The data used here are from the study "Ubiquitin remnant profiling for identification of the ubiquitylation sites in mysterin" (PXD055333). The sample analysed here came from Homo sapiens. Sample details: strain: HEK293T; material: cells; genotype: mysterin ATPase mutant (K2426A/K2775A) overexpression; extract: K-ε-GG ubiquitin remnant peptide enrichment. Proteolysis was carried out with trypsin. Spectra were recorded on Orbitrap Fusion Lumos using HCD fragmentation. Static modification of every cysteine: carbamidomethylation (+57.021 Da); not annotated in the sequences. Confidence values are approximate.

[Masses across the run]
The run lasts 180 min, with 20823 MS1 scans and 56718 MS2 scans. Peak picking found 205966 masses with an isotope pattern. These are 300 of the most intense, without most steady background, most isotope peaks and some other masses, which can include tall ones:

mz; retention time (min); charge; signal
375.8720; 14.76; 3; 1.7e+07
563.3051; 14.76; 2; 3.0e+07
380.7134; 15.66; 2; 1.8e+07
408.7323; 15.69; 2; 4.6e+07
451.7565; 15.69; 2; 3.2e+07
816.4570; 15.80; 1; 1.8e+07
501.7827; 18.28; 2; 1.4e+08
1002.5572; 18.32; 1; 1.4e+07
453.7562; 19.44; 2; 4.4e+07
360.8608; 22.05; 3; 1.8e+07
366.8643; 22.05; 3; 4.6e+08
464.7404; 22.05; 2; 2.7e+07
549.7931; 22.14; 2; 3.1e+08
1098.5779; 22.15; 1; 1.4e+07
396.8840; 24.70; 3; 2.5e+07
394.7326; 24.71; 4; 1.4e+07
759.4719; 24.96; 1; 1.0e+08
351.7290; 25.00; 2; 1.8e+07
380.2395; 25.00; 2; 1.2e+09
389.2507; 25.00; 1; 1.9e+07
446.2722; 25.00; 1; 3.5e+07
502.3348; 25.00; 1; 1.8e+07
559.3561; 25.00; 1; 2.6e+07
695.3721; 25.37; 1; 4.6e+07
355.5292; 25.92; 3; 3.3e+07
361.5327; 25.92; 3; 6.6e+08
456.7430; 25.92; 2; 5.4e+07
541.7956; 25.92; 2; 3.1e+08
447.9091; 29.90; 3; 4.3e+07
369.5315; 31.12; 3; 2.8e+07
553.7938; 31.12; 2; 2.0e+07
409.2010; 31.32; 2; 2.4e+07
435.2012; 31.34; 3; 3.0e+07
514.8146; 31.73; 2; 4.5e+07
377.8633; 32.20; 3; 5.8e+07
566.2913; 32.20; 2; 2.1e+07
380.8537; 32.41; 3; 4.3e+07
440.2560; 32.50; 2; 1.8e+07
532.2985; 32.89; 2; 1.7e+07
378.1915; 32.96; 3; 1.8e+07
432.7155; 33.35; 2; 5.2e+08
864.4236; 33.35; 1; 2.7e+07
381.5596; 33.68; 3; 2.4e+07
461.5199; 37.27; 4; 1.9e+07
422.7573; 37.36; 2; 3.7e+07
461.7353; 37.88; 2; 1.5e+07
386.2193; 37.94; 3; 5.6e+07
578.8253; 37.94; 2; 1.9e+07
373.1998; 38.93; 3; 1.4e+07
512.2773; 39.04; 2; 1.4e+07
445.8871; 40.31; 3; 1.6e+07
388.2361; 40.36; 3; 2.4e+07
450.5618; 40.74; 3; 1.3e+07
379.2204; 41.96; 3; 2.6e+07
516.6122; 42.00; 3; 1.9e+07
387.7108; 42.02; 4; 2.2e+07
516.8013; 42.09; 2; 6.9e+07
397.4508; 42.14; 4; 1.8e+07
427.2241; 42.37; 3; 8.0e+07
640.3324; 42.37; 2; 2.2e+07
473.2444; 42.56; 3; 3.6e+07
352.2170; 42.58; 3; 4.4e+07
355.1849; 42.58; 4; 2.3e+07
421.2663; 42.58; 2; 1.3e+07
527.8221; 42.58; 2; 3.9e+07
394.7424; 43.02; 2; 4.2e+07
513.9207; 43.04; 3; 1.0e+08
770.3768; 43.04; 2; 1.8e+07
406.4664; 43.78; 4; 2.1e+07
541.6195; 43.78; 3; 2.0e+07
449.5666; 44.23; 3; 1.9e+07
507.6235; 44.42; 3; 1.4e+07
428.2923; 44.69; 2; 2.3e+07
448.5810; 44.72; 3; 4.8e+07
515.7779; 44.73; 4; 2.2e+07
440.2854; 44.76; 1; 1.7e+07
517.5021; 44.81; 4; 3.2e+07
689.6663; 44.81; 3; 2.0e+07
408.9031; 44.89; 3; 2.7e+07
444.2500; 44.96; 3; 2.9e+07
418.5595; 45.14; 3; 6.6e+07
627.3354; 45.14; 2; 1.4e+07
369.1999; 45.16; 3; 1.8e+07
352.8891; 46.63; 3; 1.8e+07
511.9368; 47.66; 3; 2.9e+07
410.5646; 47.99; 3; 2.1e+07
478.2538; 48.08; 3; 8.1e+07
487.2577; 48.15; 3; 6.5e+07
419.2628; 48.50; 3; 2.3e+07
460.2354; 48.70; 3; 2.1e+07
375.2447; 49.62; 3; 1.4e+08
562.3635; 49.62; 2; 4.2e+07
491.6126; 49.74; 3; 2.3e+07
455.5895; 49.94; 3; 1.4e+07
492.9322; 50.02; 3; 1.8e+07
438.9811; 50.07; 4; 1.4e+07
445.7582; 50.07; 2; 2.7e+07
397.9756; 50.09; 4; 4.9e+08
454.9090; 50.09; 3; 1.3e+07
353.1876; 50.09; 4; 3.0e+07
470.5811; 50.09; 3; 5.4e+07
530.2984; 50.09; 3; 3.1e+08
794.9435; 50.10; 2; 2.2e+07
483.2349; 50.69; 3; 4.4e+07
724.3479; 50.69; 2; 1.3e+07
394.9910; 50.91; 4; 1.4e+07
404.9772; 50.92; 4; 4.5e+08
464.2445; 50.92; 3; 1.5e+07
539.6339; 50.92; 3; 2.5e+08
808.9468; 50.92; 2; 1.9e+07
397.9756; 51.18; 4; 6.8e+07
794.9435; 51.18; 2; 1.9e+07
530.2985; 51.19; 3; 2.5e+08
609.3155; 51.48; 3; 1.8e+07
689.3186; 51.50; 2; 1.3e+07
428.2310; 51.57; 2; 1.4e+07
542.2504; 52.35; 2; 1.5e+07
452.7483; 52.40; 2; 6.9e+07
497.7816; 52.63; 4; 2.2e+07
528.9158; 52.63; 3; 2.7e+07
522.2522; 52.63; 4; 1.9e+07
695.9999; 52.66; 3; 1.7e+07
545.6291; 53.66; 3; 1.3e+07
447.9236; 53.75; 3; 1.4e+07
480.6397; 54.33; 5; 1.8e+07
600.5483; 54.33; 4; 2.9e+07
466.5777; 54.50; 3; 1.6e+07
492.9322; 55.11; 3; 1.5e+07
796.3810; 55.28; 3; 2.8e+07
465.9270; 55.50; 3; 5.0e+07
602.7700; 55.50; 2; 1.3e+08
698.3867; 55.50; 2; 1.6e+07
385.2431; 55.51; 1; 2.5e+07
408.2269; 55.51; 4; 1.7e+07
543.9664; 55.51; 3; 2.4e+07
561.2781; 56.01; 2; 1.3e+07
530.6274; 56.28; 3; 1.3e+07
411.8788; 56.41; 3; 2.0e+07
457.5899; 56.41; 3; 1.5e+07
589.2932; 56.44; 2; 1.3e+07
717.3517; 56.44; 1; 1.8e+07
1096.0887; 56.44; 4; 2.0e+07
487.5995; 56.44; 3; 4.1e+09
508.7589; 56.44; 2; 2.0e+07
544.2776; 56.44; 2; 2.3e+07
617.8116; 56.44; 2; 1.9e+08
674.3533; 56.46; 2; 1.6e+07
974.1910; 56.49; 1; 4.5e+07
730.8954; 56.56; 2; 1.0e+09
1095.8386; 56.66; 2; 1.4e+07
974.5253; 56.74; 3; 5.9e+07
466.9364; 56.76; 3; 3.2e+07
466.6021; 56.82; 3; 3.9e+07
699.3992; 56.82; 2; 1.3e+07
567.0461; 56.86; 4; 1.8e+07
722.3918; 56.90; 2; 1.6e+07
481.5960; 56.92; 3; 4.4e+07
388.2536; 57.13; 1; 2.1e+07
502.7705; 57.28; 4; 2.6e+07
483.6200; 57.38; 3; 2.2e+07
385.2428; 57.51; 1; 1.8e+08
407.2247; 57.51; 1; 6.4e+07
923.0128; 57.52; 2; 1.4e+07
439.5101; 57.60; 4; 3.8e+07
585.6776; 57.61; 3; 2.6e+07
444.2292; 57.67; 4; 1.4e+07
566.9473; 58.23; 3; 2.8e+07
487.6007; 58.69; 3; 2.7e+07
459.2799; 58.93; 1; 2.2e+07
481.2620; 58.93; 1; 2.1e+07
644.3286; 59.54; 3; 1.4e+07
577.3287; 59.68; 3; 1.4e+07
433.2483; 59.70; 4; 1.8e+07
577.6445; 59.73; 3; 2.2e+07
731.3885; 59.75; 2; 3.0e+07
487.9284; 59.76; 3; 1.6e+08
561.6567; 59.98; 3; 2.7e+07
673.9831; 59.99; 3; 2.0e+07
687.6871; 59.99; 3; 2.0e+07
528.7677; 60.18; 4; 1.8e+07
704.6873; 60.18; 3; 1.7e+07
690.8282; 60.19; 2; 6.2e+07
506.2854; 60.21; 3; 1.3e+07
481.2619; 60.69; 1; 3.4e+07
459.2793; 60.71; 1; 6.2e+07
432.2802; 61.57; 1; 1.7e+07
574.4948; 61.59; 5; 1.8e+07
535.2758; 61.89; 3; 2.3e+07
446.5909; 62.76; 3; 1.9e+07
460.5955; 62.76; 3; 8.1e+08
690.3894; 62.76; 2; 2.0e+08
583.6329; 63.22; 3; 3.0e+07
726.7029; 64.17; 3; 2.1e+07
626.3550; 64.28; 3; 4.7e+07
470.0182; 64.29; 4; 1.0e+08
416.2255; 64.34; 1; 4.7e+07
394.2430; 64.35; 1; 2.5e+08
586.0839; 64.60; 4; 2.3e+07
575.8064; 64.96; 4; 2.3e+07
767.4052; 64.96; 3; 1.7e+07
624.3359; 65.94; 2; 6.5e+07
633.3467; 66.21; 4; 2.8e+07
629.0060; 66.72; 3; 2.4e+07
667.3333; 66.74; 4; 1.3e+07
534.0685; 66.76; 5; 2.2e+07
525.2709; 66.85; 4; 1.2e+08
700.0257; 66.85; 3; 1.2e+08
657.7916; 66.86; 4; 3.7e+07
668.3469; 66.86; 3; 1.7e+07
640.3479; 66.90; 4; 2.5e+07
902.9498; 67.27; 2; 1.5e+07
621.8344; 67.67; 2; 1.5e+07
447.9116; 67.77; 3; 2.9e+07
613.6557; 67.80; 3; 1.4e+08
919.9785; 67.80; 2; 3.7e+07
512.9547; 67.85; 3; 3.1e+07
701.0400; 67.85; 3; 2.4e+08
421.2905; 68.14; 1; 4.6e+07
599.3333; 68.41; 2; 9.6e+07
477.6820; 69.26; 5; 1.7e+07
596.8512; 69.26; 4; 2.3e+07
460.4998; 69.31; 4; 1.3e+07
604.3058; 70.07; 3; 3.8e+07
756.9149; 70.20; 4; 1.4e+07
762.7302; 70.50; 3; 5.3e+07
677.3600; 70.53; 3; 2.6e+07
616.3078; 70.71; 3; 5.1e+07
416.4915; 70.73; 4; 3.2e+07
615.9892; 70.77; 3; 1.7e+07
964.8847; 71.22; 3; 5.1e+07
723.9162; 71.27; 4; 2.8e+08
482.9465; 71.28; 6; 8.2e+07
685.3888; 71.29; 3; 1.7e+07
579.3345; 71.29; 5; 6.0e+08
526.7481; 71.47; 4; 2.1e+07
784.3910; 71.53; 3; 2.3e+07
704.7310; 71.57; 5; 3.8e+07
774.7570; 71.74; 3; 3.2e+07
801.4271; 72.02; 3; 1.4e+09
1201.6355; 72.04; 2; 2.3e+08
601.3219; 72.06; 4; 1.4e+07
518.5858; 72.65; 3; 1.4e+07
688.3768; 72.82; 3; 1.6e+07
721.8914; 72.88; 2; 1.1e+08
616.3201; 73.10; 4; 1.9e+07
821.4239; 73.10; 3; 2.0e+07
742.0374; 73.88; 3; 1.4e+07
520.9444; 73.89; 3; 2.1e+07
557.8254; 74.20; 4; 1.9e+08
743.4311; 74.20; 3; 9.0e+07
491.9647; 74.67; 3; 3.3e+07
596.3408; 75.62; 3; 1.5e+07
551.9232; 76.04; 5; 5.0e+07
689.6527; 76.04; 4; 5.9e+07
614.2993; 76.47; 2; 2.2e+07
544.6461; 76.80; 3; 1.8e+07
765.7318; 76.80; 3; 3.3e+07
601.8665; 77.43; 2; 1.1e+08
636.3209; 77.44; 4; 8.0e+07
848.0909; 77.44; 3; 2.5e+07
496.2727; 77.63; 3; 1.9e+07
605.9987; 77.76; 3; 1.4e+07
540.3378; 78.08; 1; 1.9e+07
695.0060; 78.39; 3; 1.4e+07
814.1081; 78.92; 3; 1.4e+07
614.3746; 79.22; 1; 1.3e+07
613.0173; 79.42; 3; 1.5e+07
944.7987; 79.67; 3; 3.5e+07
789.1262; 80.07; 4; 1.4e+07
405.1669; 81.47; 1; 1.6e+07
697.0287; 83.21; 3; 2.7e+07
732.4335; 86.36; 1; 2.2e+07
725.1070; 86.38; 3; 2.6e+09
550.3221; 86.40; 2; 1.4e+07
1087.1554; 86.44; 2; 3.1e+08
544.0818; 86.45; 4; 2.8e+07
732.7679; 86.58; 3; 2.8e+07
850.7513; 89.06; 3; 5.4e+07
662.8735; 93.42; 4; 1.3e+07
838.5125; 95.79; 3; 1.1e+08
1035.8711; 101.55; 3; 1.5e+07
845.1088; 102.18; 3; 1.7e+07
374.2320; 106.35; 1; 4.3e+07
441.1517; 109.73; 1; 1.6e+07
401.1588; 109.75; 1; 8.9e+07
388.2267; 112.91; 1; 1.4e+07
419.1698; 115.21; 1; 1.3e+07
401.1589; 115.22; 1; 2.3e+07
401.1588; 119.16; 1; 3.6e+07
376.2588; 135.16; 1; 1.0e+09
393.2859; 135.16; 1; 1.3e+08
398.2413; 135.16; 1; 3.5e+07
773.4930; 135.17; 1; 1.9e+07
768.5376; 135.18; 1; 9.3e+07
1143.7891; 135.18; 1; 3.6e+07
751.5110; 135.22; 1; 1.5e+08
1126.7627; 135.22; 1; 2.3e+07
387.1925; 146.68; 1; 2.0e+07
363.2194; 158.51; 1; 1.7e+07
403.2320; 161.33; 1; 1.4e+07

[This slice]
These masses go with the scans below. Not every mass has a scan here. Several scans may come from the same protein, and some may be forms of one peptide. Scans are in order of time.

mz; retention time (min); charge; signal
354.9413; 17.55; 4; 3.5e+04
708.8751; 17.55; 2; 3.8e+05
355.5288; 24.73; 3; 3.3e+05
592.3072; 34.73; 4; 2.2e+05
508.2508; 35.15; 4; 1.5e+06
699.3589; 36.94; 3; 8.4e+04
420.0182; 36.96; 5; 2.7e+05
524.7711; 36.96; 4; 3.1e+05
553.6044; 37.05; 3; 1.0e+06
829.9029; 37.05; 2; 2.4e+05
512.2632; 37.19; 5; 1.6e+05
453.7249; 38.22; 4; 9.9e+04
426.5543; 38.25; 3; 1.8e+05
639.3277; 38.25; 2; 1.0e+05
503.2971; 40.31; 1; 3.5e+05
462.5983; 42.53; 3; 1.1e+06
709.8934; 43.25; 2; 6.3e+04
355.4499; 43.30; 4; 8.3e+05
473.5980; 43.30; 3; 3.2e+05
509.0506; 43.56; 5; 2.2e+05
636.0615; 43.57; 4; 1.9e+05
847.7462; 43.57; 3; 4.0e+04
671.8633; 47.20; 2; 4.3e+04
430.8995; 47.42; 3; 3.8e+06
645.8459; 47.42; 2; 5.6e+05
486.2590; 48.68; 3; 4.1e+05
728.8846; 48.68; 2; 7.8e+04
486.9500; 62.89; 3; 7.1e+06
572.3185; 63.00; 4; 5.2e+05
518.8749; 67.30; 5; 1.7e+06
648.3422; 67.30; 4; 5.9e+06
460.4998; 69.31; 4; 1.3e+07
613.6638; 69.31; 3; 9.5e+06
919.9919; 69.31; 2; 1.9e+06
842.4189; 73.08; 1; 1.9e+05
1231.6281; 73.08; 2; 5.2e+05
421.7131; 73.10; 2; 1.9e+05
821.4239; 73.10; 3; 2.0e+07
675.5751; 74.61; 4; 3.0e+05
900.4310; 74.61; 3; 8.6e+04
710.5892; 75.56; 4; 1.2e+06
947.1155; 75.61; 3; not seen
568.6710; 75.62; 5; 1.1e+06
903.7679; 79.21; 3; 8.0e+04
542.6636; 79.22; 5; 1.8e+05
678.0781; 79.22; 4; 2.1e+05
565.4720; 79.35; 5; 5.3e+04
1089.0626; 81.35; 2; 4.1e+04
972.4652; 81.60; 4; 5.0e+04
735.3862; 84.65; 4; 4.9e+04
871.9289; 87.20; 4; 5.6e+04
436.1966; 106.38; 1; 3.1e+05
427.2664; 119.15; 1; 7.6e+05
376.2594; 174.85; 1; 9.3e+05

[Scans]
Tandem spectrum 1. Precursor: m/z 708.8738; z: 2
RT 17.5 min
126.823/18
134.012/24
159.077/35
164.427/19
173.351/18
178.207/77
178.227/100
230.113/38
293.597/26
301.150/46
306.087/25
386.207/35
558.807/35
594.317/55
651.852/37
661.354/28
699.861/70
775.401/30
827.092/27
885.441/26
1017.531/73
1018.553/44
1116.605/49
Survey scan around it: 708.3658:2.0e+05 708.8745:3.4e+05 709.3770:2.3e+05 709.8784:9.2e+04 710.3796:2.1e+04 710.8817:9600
Proposed sequence: SAAAVK[+114.0429]NEKEQK
How sure: 99%
Interpreted peaks:
mz,ion
661.354,y5
775.401,y6
1017.531,y7
1116.605,y8
558.807,y8^2
594.317,y9^2
159.077,b2
230.113,b3
301.150,b4
885.441,b8
386.207,y3-18
699.861,prec-18^2

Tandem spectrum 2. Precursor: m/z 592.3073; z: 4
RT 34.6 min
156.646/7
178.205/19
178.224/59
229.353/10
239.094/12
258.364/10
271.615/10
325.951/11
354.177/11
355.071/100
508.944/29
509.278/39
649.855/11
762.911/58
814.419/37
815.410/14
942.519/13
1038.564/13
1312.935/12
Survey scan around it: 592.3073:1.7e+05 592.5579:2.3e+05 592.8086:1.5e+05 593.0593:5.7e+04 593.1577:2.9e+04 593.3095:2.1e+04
Proposed sequence: VGKNEQGEPEDLKKPEGK[+114.0429]NR
How sure: 60%
Interpreted peaks:
mz,ion
814.419,y6
942.519,y7
762.911,y12^2
508.944,y12^3
509.278,y12^3 isotope

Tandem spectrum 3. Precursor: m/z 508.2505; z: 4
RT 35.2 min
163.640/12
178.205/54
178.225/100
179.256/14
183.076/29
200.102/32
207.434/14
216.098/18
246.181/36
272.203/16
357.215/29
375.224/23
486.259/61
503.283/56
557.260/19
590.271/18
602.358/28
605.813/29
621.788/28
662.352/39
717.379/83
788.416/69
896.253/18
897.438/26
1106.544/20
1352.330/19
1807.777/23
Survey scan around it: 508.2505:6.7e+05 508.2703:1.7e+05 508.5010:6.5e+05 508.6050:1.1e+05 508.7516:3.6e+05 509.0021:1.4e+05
Proposed sequence: NEK[+114.0429]EQKNQEADVQEVK
How sure: 45%
Other candidates: NEKEQK[+114.0429]NQEADVQEVK (confidence 45%)
The fragments leave the site open.
Interpreted peaks, taking the likeliest candidate:
mz,ion
246.181,y2
375.224,y3
503.283,y4
717.379,y6
788.416,y7
621.788,b9^2
357.215,y3-18
486.259,y4-17
216.098,a2

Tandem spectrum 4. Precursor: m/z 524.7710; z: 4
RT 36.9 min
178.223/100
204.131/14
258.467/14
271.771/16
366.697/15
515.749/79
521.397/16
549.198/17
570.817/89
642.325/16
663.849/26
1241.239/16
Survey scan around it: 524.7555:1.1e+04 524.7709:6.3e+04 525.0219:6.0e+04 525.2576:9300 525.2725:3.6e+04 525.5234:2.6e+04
Proposed sequence: VGK[+114.0429]NEQGEPEDLKKPEGK
How sure: 60%
Interpreted peaks:
mz,ion
204.131,y2
570.817,y10^2
663.849,y12^2
642.325,b5

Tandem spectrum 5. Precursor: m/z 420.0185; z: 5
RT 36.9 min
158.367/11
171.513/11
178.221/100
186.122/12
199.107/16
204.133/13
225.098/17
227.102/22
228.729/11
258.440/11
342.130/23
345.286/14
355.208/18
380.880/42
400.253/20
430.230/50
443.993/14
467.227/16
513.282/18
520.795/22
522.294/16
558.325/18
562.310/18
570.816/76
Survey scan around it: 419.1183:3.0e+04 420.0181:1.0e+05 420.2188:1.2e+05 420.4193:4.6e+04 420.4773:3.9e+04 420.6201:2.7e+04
Proposed sequence: VGK[+114.0429]NEQGEPEDLKKPEGK
How sure: 90%
Interpreted peaks:
mz,ion
204.133,y2
430.230,y4
558.325,y5
400.253,y7^2
522.294,y9^2
570.816,y10^2
380.880,y10^3
513.282,b4
186.122,y2-18
562.310,y10-17^2
199.107,int. EP-28
227.102,int. EP
342.130,int. PED

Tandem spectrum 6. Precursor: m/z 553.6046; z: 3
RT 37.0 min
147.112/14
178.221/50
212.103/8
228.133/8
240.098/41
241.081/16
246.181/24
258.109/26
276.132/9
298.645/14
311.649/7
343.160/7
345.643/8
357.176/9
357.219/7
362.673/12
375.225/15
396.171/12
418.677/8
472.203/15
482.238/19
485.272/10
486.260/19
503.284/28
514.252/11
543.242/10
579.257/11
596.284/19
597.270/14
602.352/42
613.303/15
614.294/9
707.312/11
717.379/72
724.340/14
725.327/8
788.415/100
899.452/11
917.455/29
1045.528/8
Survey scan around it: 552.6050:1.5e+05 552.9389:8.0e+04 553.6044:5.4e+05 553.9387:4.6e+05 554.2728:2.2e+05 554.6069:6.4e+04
Proposed sequence: EQK[+114.0429]NQEADVQEVK
How sure: 99%
Interpreted peaks:
mz,ion
147.112,y1
246.181,y2
375.225,y3
503.284,y4
602.352,y5
717.379,y6
788.415,y7
917.455,y8
1045.528,y9
258.109,b2
614.294,b4
707.312,b11^2
357.219,y3-18
485.272,y4-18
486.260,y4-17
899.452,y8-18
514.252,y9-18^2
240.098,b2-18
241.081,b2-17
482.238,b3-18
596.284,b4-18
597.270,b4-17
298.645,b4-18^2
724.340,b5-18
725.327,b5-17
362.673,b5-18^2
228.133,int. VQ
343.160,int. DVQ
357.176,int. VQE
472.203,int. DVQE
613.303,int. QK[+114.0429]NQ

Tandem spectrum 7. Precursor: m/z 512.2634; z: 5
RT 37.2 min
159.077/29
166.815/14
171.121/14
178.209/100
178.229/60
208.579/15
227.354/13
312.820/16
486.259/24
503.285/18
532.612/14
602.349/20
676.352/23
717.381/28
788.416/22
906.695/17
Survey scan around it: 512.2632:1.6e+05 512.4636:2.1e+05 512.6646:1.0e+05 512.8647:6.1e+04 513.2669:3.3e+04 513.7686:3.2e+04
Proposed sequence: SAAAVK[+114.0429]NEKEQKNQEADVQEVK
How sure: 20%
Other candidates: SAAAVKNEK[+114.0429]EQKNQEADVQEVK (confidence 20%); SAAAVKNEKEQK[+114.0429]NQEADVQEVK (confidence 20%)
The fragments leave the site open.
Interpreted peaks, taking the likeliest candidate:
mz,ion
503.285,y4
602.349,y5
717.381,y6
788.416,y7
159.077,b2
486.259,y4-17

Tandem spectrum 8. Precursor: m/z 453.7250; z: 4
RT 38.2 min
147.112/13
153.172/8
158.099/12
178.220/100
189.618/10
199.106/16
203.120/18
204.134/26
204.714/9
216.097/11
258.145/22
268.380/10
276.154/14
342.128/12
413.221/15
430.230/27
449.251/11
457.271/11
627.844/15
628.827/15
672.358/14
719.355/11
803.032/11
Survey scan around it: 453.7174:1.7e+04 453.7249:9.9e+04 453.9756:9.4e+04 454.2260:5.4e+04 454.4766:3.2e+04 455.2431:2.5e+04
Proposed sequence: NEQGEPEDLKK[+114.0429]PEGK
How sure: 75%
Other candidates: NEQGEPEDLK[+114.0429]KPEGK (confidence 15%)
The fragments leave the site open.
Interpreted peaks, taking the likeliest candidate:
mz,ion
147.112,y1
204.134,y2
430.230,y4
672.358,y5
457.271,y7^2
627.844,y10^2
216.097,a2
342.128,int. PED

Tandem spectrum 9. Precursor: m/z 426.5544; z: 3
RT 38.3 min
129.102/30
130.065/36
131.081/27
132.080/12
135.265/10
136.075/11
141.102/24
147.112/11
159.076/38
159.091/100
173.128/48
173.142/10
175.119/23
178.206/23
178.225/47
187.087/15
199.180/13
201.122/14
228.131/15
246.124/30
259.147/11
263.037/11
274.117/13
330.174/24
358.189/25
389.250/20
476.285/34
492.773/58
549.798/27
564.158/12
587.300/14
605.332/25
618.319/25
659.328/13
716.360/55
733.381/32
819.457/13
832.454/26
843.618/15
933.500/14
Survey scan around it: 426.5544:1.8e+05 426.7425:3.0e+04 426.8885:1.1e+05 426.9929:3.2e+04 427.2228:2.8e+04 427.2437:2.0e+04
Proposed sequence: ASWTVQESK[+114.0429]K
How sure: 99%
Interpreted peaks:
mz,ion
147.112,y1
389.250,y2
476.285,y3
605.332,y4
733.381,y5
832.454,y6
933.500,y7
159.076,b2
129.102,y1-18
716.360,y5-17
358.189,y5-18^2
131.081,a2
173.128,int. TV-28
201.122,int. TV
246.124,int. SW-28
274.117,int. SW
330.174,int. SK[+114.0429]
159.091,immonium W

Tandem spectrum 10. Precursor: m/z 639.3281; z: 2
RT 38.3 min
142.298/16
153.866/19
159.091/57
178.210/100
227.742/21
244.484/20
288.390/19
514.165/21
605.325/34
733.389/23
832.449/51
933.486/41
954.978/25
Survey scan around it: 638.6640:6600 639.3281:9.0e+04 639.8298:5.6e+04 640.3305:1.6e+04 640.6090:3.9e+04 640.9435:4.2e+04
The same neutral mass as scan 9, in a different charge state and at about the same time. Recurring here: that scan's y4, y5, y6 and y7.
Proposed sequence: ASWTVQESK[+114.0429]K
How sure: 65%
Other candidates: ASWTVQESKK[+114.0429] (confidence 25%)
The fragments leave the site open.
Interpreted peaks, taking the likeliest candidate:
mz,ion
605.325,y4
733.389,y5
832.449,y6
933.486,y7
159.091,immonium W

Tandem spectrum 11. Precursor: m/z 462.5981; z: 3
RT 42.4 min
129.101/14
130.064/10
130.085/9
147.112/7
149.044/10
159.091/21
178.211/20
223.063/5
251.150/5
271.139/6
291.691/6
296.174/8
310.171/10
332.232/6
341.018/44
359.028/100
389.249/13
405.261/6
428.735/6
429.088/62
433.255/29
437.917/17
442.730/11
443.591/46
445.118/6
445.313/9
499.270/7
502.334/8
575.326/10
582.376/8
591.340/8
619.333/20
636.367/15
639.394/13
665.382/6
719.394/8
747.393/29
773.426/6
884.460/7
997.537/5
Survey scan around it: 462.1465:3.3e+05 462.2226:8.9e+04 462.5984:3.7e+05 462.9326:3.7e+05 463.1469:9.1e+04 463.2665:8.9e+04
Proposed sequence: RYLWQHLK[+114.0429]K
How sure: 99%
Interpreted peaks:
mz,ion
147.112,y1
389.249,y2
502.334,y3
639.394,y4
433.255,b3
619.333,b4
310.171,b4^2
747.393,b5
884.460,b6
442.730,b6^2
997.537,b7
499.270,b7^2
129.101,y1-18
130.085,y1-17
405.261,a3
591.340,a4
719.394,a5
159.091,immonium W

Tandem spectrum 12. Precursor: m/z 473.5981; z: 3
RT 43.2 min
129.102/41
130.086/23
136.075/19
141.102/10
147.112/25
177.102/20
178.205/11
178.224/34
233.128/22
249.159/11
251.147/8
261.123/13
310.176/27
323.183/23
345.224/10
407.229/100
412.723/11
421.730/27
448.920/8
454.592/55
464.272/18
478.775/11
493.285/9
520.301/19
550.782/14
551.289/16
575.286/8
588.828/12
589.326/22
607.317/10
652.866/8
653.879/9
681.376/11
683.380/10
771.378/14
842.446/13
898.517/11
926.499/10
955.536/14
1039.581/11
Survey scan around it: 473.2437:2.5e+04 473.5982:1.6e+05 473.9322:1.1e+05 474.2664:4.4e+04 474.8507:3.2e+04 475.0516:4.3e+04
Proposed sequence: K[+114.0429]HLDKYIPYK
How sure: 99%
Interpreted peaks:
mz,ion
147.112,y1
310.176,y2
407.229,y3
683.380,y5
926.499,y7
1039.581,y8
520.301,y8^2
588.828,y9^2
493.285,b3
129.102,y1-18
130.086,y1-17
136.075,immonium Y

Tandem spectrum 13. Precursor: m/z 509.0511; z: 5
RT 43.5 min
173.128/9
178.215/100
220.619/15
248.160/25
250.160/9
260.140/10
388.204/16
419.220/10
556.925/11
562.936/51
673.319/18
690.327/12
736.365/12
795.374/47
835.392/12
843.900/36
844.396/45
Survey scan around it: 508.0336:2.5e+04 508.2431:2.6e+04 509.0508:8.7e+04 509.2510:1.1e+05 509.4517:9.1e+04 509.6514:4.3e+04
Proposed sequence: MKQPPATTPPFK[+114.0429]THCQEAETK
How sure: 90%
Interpreted peaks:
mz,ion
248.160,y2
673.319,y10^2
795.374,y12^2
843.900,y13^2
562.936,y13^3
260.140,b2
388.204,b3
835.392,y13-17^2
419.220,b8-18^2
844.396,y13^2 isotope

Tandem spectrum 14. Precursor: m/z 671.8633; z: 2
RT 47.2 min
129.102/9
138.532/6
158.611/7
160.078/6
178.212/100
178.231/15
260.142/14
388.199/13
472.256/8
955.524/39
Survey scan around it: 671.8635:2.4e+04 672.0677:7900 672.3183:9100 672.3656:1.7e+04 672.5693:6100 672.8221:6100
Proposed sequence: MKQPPATTPPFK
How sure: 60%
Interpreted peaks:
mz,ion
955.524,y9
260.142,b2
388.199,b3
129.102,y1-18

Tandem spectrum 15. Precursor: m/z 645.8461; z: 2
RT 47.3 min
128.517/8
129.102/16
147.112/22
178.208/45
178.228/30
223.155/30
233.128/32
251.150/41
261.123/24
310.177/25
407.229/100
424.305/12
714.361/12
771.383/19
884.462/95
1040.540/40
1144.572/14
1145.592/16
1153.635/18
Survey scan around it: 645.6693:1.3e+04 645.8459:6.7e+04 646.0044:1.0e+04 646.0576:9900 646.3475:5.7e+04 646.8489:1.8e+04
Compared with scan 12, this peptide measures about 128.09 Da lighter. Shared peaks include scan 12's y1, y2 and y3.
Proposed sequence: HLDK[+114.0429]YIPYK
How sure: 99%
Interpreted peaks:
mz,ion
147.112,y1
310.177,y2
407.229,y3
1040.540,y7
1153.635,y8
251.150,b2
771.383,b5
884.462,b6
1144.572,b8
129.102,y1-18
223.155,a2
233.128,int. PY-28
261.123,int. PY

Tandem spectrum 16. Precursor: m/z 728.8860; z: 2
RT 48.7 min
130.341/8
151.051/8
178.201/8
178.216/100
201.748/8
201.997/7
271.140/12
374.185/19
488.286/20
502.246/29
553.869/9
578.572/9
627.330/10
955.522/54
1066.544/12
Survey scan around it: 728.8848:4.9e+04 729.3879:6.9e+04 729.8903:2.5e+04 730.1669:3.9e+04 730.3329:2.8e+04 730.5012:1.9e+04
Proposed sequence: MK[+114.0429]QPPATTPPFK
How sure: 90%
Interpreted peaks:
mz,ion
488.286,y4
955.522,y9
374.185,b2
502.246,b3
1066.544,b9

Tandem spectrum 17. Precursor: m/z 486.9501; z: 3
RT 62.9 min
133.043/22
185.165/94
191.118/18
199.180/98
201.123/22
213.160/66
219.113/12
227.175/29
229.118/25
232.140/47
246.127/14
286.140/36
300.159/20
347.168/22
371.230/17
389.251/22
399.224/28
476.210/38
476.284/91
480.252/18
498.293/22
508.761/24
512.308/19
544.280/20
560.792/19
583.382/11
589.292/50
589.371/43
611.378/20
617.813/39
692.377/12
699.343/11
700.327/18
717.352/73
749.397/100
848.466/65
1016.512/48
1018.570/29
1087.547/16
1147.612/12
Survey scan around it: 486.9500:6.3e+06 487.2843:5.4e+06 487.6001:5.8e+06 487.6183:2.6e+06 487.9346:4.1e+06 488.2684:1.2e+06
Proposed sequence: VLVEGIVCISK[+114.0429]K
How sure: 99%
Interpreted peaks:
mz,ion
389.251,y2
476.284,y3
589.371,y4
749.397,y5
848.466,y6
1018.570,y8
1147.612,y9
213.160,b2
498.293,b5
611.378,b6
185.165,a2
583.382,a6
201.123,int. IS
229.118,int. VE
286.140,int. VEG
399.224,int. LVEG
133.043,immonium C(cam)

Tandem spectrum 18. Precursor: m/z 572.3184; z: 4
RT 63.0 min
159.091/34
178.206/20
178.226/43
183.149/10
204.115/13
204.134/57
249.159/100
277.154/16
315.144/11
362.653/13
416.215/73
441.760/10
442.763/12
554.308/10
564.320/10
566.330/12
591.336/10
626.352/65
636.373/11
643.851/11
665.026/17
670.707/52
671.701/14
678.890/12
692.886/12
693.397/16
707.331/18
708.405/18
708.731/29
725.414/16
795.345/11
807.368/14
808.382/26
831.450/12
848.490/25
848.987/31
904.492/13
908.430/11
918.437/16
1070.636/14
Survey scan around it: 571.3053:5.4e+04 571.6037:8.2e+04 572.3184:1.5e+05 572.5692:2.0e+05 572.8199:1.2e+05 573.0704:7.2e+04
Proposed sequence: YLWQHLK[+114.0429]K[+114.0429]HVVPLPDGK
How sure: 35%
Interpreted peaks:
mz,ion
204.134,y2
416.215,y4
626.352,y6
725.414,y7
848.490,y13^2
670.707,y15^3
708.405,y16^3
277.154,b2
554.308,b11^3
249.159,a2
315.144,int. WQ
159.091,immonium W
848.987,y13^2 isotope

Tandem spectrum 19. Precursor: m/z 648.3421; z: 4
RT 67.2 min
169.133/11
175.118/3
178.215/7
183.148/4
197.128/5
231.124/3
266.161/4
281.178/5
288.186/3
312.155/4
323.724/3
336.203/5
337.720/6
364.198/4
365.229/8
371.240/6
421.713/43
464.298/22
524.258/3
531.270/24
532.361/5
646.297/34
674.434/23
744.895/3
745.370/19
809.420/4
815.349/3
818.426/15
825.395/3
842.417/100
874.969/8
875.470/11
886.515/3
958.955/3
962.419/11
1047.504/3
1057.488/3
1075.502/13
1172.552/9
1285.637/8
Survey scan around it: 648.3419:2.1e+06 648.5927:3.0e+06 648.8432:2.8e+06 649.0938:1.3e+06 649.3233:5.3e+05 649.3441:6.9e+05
Proposed sequence: KHVVPLPDGK[+114.0429]STDFLPVDCPVR
How sure: 99%
Interpreted peaks:
mz,ion
175.118,y1
371.240,y3
531.270,y4
646.297,y5
745.370,y6
842.417,y7
421.713,y7^2
958.955,y16^2
266.161,b2
365.229,b3
464.298,b4
281.178,b5^2
674.434,b6
337.720,b6^2
886.515,b8
744.895,b13^2
818.426,b14^2
874.969,b15^2
825.395,y7-17
809.420,b14-18^2
169.133,int. VP-28
197.128,int. VP
312.155,int. PVD
336.203,int. HVV
875.470,b15^2 isotope

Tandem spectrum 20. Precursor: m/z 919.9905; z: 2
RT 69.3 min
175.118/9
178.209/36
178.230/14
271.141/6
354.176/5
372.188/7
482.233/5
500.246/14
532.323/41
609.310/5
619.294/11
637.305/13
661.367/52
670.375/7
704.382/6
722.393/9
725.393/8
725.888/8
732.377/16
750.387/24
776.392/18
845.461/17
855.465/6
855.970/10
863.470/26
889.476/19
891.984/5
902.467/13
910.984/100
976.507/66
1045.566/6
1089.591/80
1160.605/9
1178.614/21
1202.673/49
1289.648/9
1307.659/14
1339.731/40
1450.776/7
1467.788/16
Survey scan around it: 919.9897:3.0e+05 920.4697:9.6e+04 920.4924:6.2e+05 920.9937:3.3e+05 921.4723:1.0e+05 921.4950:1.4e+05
Proposed sequence: EK[+114.0429]QHLLSIDEPLFR
How sure: 99%
Interpreted peaks:
mz,ion
175.118,y1
532.323,y4
661.367,y5
776.392,y6
889.476,y7
976.507,y8
1089.591,y9
1202.673,y10
1339.731,y11
670.375,y11^2
1467.788,y12
855.465,y13^2
372.188,b2
500.246,b3
637.305,b4
750.387,b5
863.470,b6
1178.614,b9
1307.659,b10
1450.776,y12-17
725.393,y12-18^2
725.888,y12-17^2
354.176,b2-18
482.233,b3-18
619.294,b4-18
732.377,b5-18
845.461,b6-18
1045.566,b8-18
1160.605,b9-18
1289.648,b10-18
609.310,a4
722.393,a5
910.984,prec-18^2
855.970,y13^2 isotope

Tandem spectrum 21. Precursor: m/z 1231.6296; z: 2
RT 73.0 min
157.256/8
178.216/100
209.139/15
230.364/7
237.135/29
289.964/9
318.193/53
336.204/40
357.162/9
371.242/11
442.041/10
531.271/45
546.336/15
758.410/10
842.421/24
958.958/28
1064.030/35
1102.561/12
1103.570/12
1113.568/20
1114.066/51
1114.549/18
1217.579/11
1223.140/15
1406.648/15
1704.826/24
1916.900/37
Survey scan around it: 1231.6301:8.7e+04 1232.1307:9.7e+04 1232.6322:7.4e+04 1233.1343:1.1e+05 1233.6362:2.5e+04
Relative to scan 19, this peptide measures about 128.09 Da lighter. Shared peaks include scan 19's y3, y4, y7 and y16^2. Moved by the same mass: that scan's b3 to 237.135 (b2 here), b4 to 336.204 (b3 here), b6 to 546.336 (b5 here), b8 to 758.410 (b7 here).
Proposed sequence: HVVPLPDGK[+114.0429]STDFLPVDCPVR
How sure: 90%
Interpreted peaks:
mz,ion
371.242,y3
531.271,y4
842.421,y7
1102.561,y9
1217.579,y10
1704.826,y14
1916.900,y16
958.958,y16^2
1064.030,y18^2
1113.568,y19^2
237.135,b2
336.204,b3
546.336,b5
758.410,b7
318.193,b3-18
209.139,a2
1103.570,y9 isotope
1114.066,y19^2 isotope

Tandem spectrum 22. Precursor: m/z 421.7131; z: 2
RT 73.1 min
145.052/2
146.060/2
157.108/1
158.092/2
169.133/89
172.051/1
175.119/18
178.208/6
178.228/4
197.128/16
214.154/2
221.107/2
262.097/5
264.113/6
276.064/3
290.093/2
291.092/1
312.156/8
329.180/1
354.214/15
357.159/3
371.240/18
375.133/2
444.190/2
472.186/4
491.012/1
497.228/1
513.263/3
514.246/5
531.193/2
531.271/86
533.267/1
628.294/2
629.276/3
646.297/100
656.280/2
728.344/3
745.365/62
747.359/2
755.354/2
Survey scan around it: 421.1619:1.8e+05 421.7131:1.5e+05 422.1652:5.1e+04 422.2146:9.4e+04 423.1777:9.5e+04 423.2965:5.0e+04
Against scan 19, the neutral mass is about 1747.93 Da lighter. Recurring here: scan 19's y1, y3, y4, y5 and y6.
Proposed sequence: PVDCPVR
How sure: 99%
Interpreted peaks:
mz,ion
175.119,y1
371.240,y3
531.271,y4
646.297,y5
745.365,y6
197.128,b2
312.156,b3
472.186,b4
157.108,y1-18
158.092,y1-17
354.214,y3-17
513.263,y4-18
514.246,y4-17
629.276,y5-17
728.344,y6-17
169.133,a2
444.190,a4
276.064,int. DC
357.159,int. CPV
375.133,int. VDC

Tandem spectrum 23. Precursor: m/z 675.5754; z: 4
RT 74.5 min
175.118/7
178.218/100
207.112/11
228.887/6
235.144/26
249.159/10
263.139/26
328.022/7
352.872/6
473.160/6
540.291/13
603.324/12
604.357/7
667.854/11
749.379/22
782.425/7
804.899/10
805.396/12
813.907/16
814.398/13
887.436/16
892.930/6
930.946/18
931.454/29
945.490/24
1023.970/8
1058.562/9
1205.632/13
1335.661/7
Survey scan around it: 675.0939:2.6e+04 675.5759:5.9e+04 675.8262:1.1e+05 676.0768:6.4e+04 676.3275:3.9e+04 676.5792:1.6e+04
Proposed sequence: YVIYNGESFEYEFIYK[+114.0429]HQQK
How sure: 99%
Interpreted peaks:
mz,ion
540.291,y4
782.425,y5
945.490,y6
1058.562,y7
1205.632,y8
603.324,y8^2
667.854,y9^2
749.379,y10^2
813.907,y11^2
887.436,y12^2
930.946,y13^2
1023.970,y15^2
263.139,b2
804.899,y11-18^2
805.396,y11-17^2
235.144,a2
931.454,y13^2 isotope

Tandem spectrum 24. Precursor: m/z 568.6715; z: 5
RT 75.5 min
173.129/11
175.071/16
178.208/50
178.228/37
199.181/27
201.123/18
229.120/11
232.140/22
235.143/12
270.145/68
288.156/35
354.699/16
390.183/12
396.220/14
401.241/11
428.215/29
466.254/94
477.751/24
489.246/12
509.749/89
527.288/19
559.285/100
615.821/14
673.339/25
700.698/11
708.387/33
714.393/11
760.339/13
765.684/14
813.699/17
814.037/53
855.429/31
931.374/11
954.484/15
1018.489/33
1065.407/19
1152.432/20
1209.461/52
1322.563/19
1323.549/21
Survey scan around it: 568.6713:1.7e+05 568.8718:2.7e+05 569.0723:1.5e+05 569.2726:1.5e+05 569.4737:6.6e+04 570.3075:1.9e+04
Proposed sequence: SSLLGSGDWHQYYDIVYM[+15.9949]K[+114.0429]PHGR
How sure: 99%
Interpreted peaks:
mz,ion
232.140,y2
466.254,y4
708.387,y5
354.699,y5^2
855.429,y6
428.215,y6^2
1018.489,y7
509.749,y7^2
559.285,y8^2
615.821,y9^2
673.339,y10^2
765.684,y17^3
813.699,y19^3
175.071,b2
288.156,b3
401.241,b4
396.220,y6-64^2
477.751,y7-64^2
270.145,b3-18
527.288,b6-18
173.129,int. SL-28
201.123,int. SL
229.120,int. DI
390.183,int. M[+15.9949]K[+114.0429]

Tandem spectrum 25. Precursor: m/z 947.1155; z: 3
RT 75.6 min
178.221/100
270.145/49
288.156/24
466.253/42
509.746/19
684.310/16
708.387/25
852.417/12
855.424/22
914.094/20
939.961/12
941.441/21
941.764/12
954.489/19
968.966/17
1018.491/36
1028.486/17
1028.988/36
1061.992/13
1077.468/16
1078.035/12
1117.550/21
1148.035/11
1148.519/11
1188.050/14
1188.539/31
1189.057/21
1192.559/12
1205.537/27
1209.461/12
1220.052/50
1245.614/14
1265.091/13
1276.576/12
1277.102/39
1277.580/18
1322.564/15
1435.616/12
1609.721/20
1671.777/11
The same neutral mass as scan 24, in a different charge state and at about the same time. Shared peaks include that scan's b3, y4, y5, y6, y7 and y7^2.
Proposed sequence: SSLLGSGDWHQYYDIVYM[+15.9949]K[+114.0429]PHGR
How sure: 99%
Interpreted peaks:
mz,ion
466.253,y4
708.387,y5
855.424,y6
1018.491,y7
509.746,y7^2
1117.550,y8
1671.777,y12
968.966,y14^2
1061.992,y15^2
1148.035,y17^2
1220.052,y19^2
1276.576,y20^2
288.156,b3
1609.721,b14
954.489,y7-64
1188.050,y19-64^2
270.145,b3-18
941.441,prec-17^3

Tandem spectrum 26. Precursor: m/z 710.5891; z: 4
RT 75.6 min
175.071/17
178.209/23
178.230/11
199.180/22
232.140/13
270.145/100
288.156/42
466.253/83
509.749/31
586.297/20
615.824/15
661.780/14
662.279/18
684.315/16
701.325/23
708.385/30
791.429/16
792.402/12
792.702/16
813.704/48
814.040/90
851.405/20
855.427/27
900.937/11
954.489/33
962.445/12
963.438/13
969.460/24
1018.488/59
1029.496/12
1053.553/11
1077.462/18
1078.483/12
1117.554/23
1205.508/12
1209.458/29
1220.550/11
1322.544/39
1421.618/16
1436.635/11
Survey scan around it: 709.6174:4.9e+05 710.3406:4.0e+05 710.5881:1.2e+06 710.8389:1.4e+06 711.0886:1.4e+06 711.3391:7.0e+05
The same neutral mass as scan 25, at another charge and at about the same time. Recurring here: scan 25's b3, y4, y5, y6, y7, y7^2 and y8.
Proposed sequence: SSLLGSGDWHQYYDIVYM[+15.9949]K[+114.0429]PHGR
How sure: 90%
Interpreted peaks:
mz,ion
232.140,y2
466.253,y4
708.385,y5
855.427,y6
1018.488,y7
509.749,y7^2
1117.554,y8
615.824,y9^2
813.704,y19^3
851.405,y20^3
175.071,b2
288.156,b3
791.429,y6-64
954.489,y7-64
1053.553,y8-64
270.145,b3-18
814.040,y19^3 isotope

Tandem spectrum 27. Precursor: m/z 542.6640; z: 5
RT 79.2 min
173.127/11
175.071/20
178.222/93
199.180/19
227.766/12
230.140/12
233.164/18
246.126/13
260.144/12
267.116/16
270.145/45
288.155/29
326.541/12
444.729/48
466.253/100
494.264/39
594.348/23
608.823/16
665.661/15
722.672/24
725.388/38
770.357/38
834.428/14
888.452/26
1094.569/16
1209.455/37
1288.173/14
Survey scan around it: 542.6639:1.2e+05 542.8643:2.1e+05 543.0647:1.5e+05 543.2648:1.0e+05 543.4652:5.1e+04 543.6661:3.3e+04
Against scan 24, this peptide measures about 130.04 Da lighter. Recurring here: that scan's b2, b3 and y4. Shifted by that mass, divided by the ion's charge: that scan's y6 to 725.388, y7 to 888.452, y7^2 to 444.729, y8^2 to 494.264, y19^3 to 770.357.
Proposed sequence: SSLLGSGDWHQYYDIVYMKPHGR
How sure: 90%
Interpreted peaks:
mz,ion
466.253,y4
594.348,y5
725.388,y6
888.452,y7
444.729,y7^2
494.264,y8^2
770.357,y19^3
175.071,b2
288.155,b3
270.145,b3-18
260.144,int. MK

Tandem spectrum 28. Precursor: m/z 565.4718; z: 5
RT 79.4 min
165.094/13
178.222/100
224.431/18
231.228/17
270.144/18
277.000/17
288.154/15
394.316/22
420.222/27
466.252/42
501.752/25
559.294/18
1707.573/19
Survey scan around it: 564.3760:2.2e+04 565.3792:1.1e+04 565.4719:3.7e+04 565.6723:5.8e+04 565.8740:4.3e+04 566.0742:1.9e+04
Against scan 24, the neutral mass is about 16.00 Da lighter. Recurring here: that scan's b3 and y4. Shifted by that mass, divided by the ion's charge: that scan's y6^2 to 420.222, y7^2 to 501.752.
Proposed sequence: SSLLGSGDWHQYYDIVYMK[+114.0429]PHGR
How sure: 60%
Interpreted peaks:
mz,ion
466.252,y4
420.222,y6^2
501.752,y7^2
288.154,b3
270.144,b3-18

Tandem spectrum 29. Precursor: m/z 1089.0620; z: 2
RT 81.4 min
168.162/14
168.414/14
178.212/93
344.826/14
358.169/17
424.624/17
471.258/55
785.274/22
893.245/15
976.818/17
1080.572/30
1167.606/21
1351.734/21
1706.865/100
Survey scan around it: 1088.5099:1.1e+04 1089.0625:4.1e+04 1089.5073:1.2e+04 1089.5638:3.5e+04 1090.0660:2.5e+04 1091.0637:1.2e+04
Proposed sequence: DK[+114.0429]IPEEALSPSYLTVCLK
How sure: 90%
Interpreted peaks:
mz,ion
1080.572,y9
1167.606,y10
1351.734,y12
1706.865,y15
358.169,b2
471.258,b3

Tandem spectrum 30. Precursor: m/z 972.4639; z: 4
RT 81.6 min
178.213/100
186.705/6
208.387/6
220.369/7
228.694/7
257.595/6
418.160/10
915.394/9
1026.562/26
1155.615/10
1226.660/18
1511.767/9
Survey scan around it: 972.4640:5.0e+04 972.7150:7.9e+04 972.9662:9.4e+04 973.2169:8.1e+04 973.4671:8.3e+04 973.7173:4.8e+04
Proposed sequence: GGSSEPGTELQTTEQQAGASASMAVDAVAEPANAVK[+114.0429]GAGK
How sure: 55%
Interpreted peaks:
mz,ion
1026.562,y10
1155.615,y11
1226.660,y12
1511.767,y15
418.160,b5
915.394,b10

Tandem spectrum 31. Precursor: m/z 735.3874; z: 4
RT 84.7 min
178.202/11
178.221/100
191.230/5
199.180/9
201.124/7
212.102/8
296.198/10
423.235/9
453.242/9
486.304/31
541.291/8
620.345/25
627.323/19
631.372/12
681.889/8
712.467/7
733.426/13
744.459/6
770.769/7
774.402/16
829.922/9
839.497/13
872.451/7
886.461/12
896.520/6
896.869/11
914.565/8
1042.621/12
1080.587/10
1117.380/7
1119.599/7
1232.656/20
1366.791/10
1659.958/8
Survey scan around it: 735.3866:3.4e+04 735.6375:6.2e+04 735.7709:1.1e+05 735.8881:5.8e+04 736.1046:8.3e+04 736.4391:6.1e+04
Compared with scan 29, this peptide measures about 761.41 Da heavier. Recurring here: that scan's y9. Shifted by that mass: scan 29's b2 to 1119.599 (b8 here), b3 to 1232.656 (b9 here).
Proposed sequence: LLDTYRDK[+114.0429]IPEEALSPSYLTVCLK
How sure: 90%
Interpreted peaks:
mz,ion
620.345,y5
733.426,y6
1080.587,y9
1119.599,b8
1232.656,b9
829.922,b13^2
886.461,b14^2
199.180,a2

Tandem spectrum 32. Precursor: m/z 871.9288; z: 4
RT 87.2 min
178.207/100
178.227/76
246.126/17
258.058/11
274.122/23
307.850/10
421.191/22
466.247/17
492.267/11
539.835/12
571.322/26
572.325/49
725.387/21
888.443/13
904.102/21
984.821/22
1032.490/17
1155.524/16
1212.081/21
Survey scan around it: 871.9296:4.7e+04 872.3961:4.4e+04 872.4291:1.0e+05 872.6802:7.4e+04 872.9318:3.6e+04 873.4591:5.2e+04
Relative to scan 27, the neutral mass is about 775.40 Da heavier. The peaks in common include scan 27's y4, y6 and y7.
Proposed sequence: CLFIK[+114.0429]SSLLGSGDWHQYYDIVYMKPHGR
How sure: 60%
Interpreted peaks:
mz,ion
466.247,y4
725.387,y6
888.443,y7
274.122,b2
421.191,b3
246.126,a2

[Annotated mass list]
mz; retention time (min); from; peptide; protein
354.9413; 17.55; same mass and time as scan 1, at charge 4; SAAAVK[+114.0429]NEKEQK; RNF213
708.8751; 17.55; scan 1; SAAAVK[+114.0429]NEKEQK; RNF213
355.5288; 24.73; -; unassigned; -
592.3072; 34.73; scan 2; VGKNEQGEPEDLKKPEGK[+114.0429]NR (uncertain); RNF213, if the peptide is right
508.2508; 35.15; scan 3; NEK[+114.0429]EQKNQEADVQEVK (site uncertain); RNF213
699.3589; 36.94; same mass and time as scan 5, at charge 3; VGK[+114.0429]NEQGEPEDLKKPEGK; RNF213
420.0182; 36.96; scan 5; VGK[+114.0429]NEQGEPEDLKKPEGK; RNF213
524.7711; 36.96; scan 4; VGK[+114.0429]NEQGEPEDLKKPEGK (uncertain); RNF213, if the peptide is right
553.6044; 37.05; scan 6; EQK[+114.0429]NQEADVQEVK; RNF213
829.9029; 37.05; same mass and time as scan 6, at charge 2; EQK[+114.0429]NQEADVQEVK; RNF213
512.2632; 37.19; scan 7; SAAAVK[+114.0429]NEKEQKNQEADVQEVK (only a guess); RNF213, if the peptide is right
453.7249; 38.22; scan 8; NEQGEPEDLKK[+114.0429]PEGK (site uncertain); RNF213
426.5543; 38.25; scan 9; ASWTVQESK[+114.0429]K; RNF213
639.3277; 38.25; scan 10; ASWTVQESK[+114.0429]K (site uncertain); RNF213
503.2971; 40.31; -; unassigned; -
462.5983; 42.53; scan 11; RYLWQHLK[+114.0429]K; RNF213
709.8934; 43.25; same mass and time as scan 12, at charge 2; K[+114.0429]HLDKYIPYK; RNF213
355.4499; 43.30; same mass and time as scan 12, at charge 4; K[+114.0429]HLDKYIPYK; RNF213
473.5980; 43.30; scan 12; K[+114.0429]HLDKYIPYK; RNF213
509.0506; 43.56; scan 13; MKQPPATTPPFK[+114.0429]THCQEAETK; RNF213
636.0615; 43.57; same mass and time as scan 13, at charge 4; MKQPPATTPPFK[+114.0429]THCQEAETK; RNF213
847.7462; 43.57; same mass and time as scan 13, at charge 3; MKQPPATTPPFK[+114.0429]THCQEAETK; RNF213
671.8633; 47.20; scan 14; MKQPPATTPPFK (uncertain); RNF213, if the peptide is right
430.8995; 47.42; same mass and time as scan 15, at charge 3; HLDK[+114.0429]YIPYK; RNF213
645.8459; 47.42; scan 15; HLDK[+114.0429]YIPYK; RNF213
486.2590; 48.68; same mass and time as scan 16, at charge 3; MK[+114.0429]QPPATTPPFK; RNF213
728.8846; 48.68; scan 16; MK[+114.0429]QPPATTPPFK; RNF213
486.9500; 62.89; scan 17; VLVEGIVCISK[+114.0429]K; RNF213
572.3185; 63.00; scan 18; YLWQHLK[+114.0429]K[+114.0429]HVVPLPDGK (only a guess); RNF213, if the peptide is right
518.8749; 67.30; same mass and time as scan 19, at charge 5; KHVVPLPDGK[+114.0429]STDFLPVDCPVR; RNF213
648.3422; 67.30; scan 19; KHVVPLPDGK[+114.0429]STDFLPVDCPVR; RNF213
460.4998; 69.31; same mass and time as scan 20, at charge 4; EK[+114.0429]QHLLSIDEPLFR; RNF213
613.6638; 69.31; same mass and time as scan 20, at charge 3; EK[+114.0429]QHLLSIDEPLFR; RNF213
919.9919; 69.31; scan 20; EK[+114.0429]QHLLSIDEPLFR; RNF213
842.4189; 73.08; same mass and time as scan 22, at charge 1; PVDCPVR; RNF213
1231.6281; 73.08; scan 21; HVVPLPDGK[+114.0429]STDFLPVDCPVR; RNF213
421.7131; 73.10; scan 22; PVDCPVR; RNF213
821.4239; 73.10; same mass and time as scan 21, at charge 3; HVVPLPDGK[+114.0429]STDFLPVDCPVR; RNF213
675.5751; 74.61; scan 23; YVIYNGESFEYEFIYK[+114.0429]HQQK; RNF213
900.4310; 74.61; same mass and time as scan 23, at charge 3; YVIYNGESFEYEFIYK[+114.0429]HQQK; RNF213
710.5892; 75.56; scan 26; SSLLGSGDWHQYYDIVYM[+15.9949]K[+114.0429]PHGR; RNF213
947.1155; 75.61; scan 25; SSLLGSGDWHQYYDIVYM[+15.9949]K[+114.0429]PHGR; RNF213
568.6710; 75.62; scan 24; SSLLGSGDWHQYYDIVYM[+15.9949]K[+114.0429]PHGR; RNF213
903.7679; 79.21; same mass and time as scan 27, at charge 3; SSLLGSGDWHQYYDIVYMKPHGR; RNF213
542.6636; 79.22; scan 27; SSLLGSGDWHQYYDIVYMKPHGR; RNF213
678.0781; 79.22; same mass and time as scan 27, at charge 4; SSLLGSGDWHQYYDIVYMKPHGR; RNF213
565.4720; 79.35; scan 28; SSLLGSGDWHQYYDIVYMK[+114.0429]PHGR (uncertain); RNF213, if the peptide is right
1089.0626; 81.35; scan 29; DK[+114.0429]IPEEALSPSYLTVCLK; RNF213
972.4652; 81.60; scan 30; GGSSEPGTELQTTEQQAGASASMAVDAVAEPANAVK[+114.0429]GAGK (uncertain); RNF213, if the peptide is right
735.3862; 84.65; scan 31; LLDTYRDK[+114.0429]IPEEALSPSYLTVCLK; RNF213
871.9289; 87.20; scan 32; CLFIK[+114.0429]SSLLGSGDWHQYYDIVYMKPHGR (uncertain); RNF213, if the peptide is right
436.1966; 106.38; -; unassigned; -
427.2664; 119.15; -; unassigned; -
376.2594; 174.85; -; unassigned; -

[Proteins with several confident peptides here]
- Scans 1, 3, 5, 6, 8, 9, 10, 11, 12, 13, 15, 16, 17, 19, 20, 21, 22, 23, 24, 25, 26, 27, 29 and 31: 20 peptides of E3 ubiquitin-protein ligase RNF213 (RNF213, Q63HN8). These scans cover residues 81-90, 296-316, 328-345, 348-369, 431-471, 484-506, 588-617, 746-759 and 827-850 of its 5207 residues. Scans 2, 4, 7, 14, 18, 28, 30 and 32 may belong here too.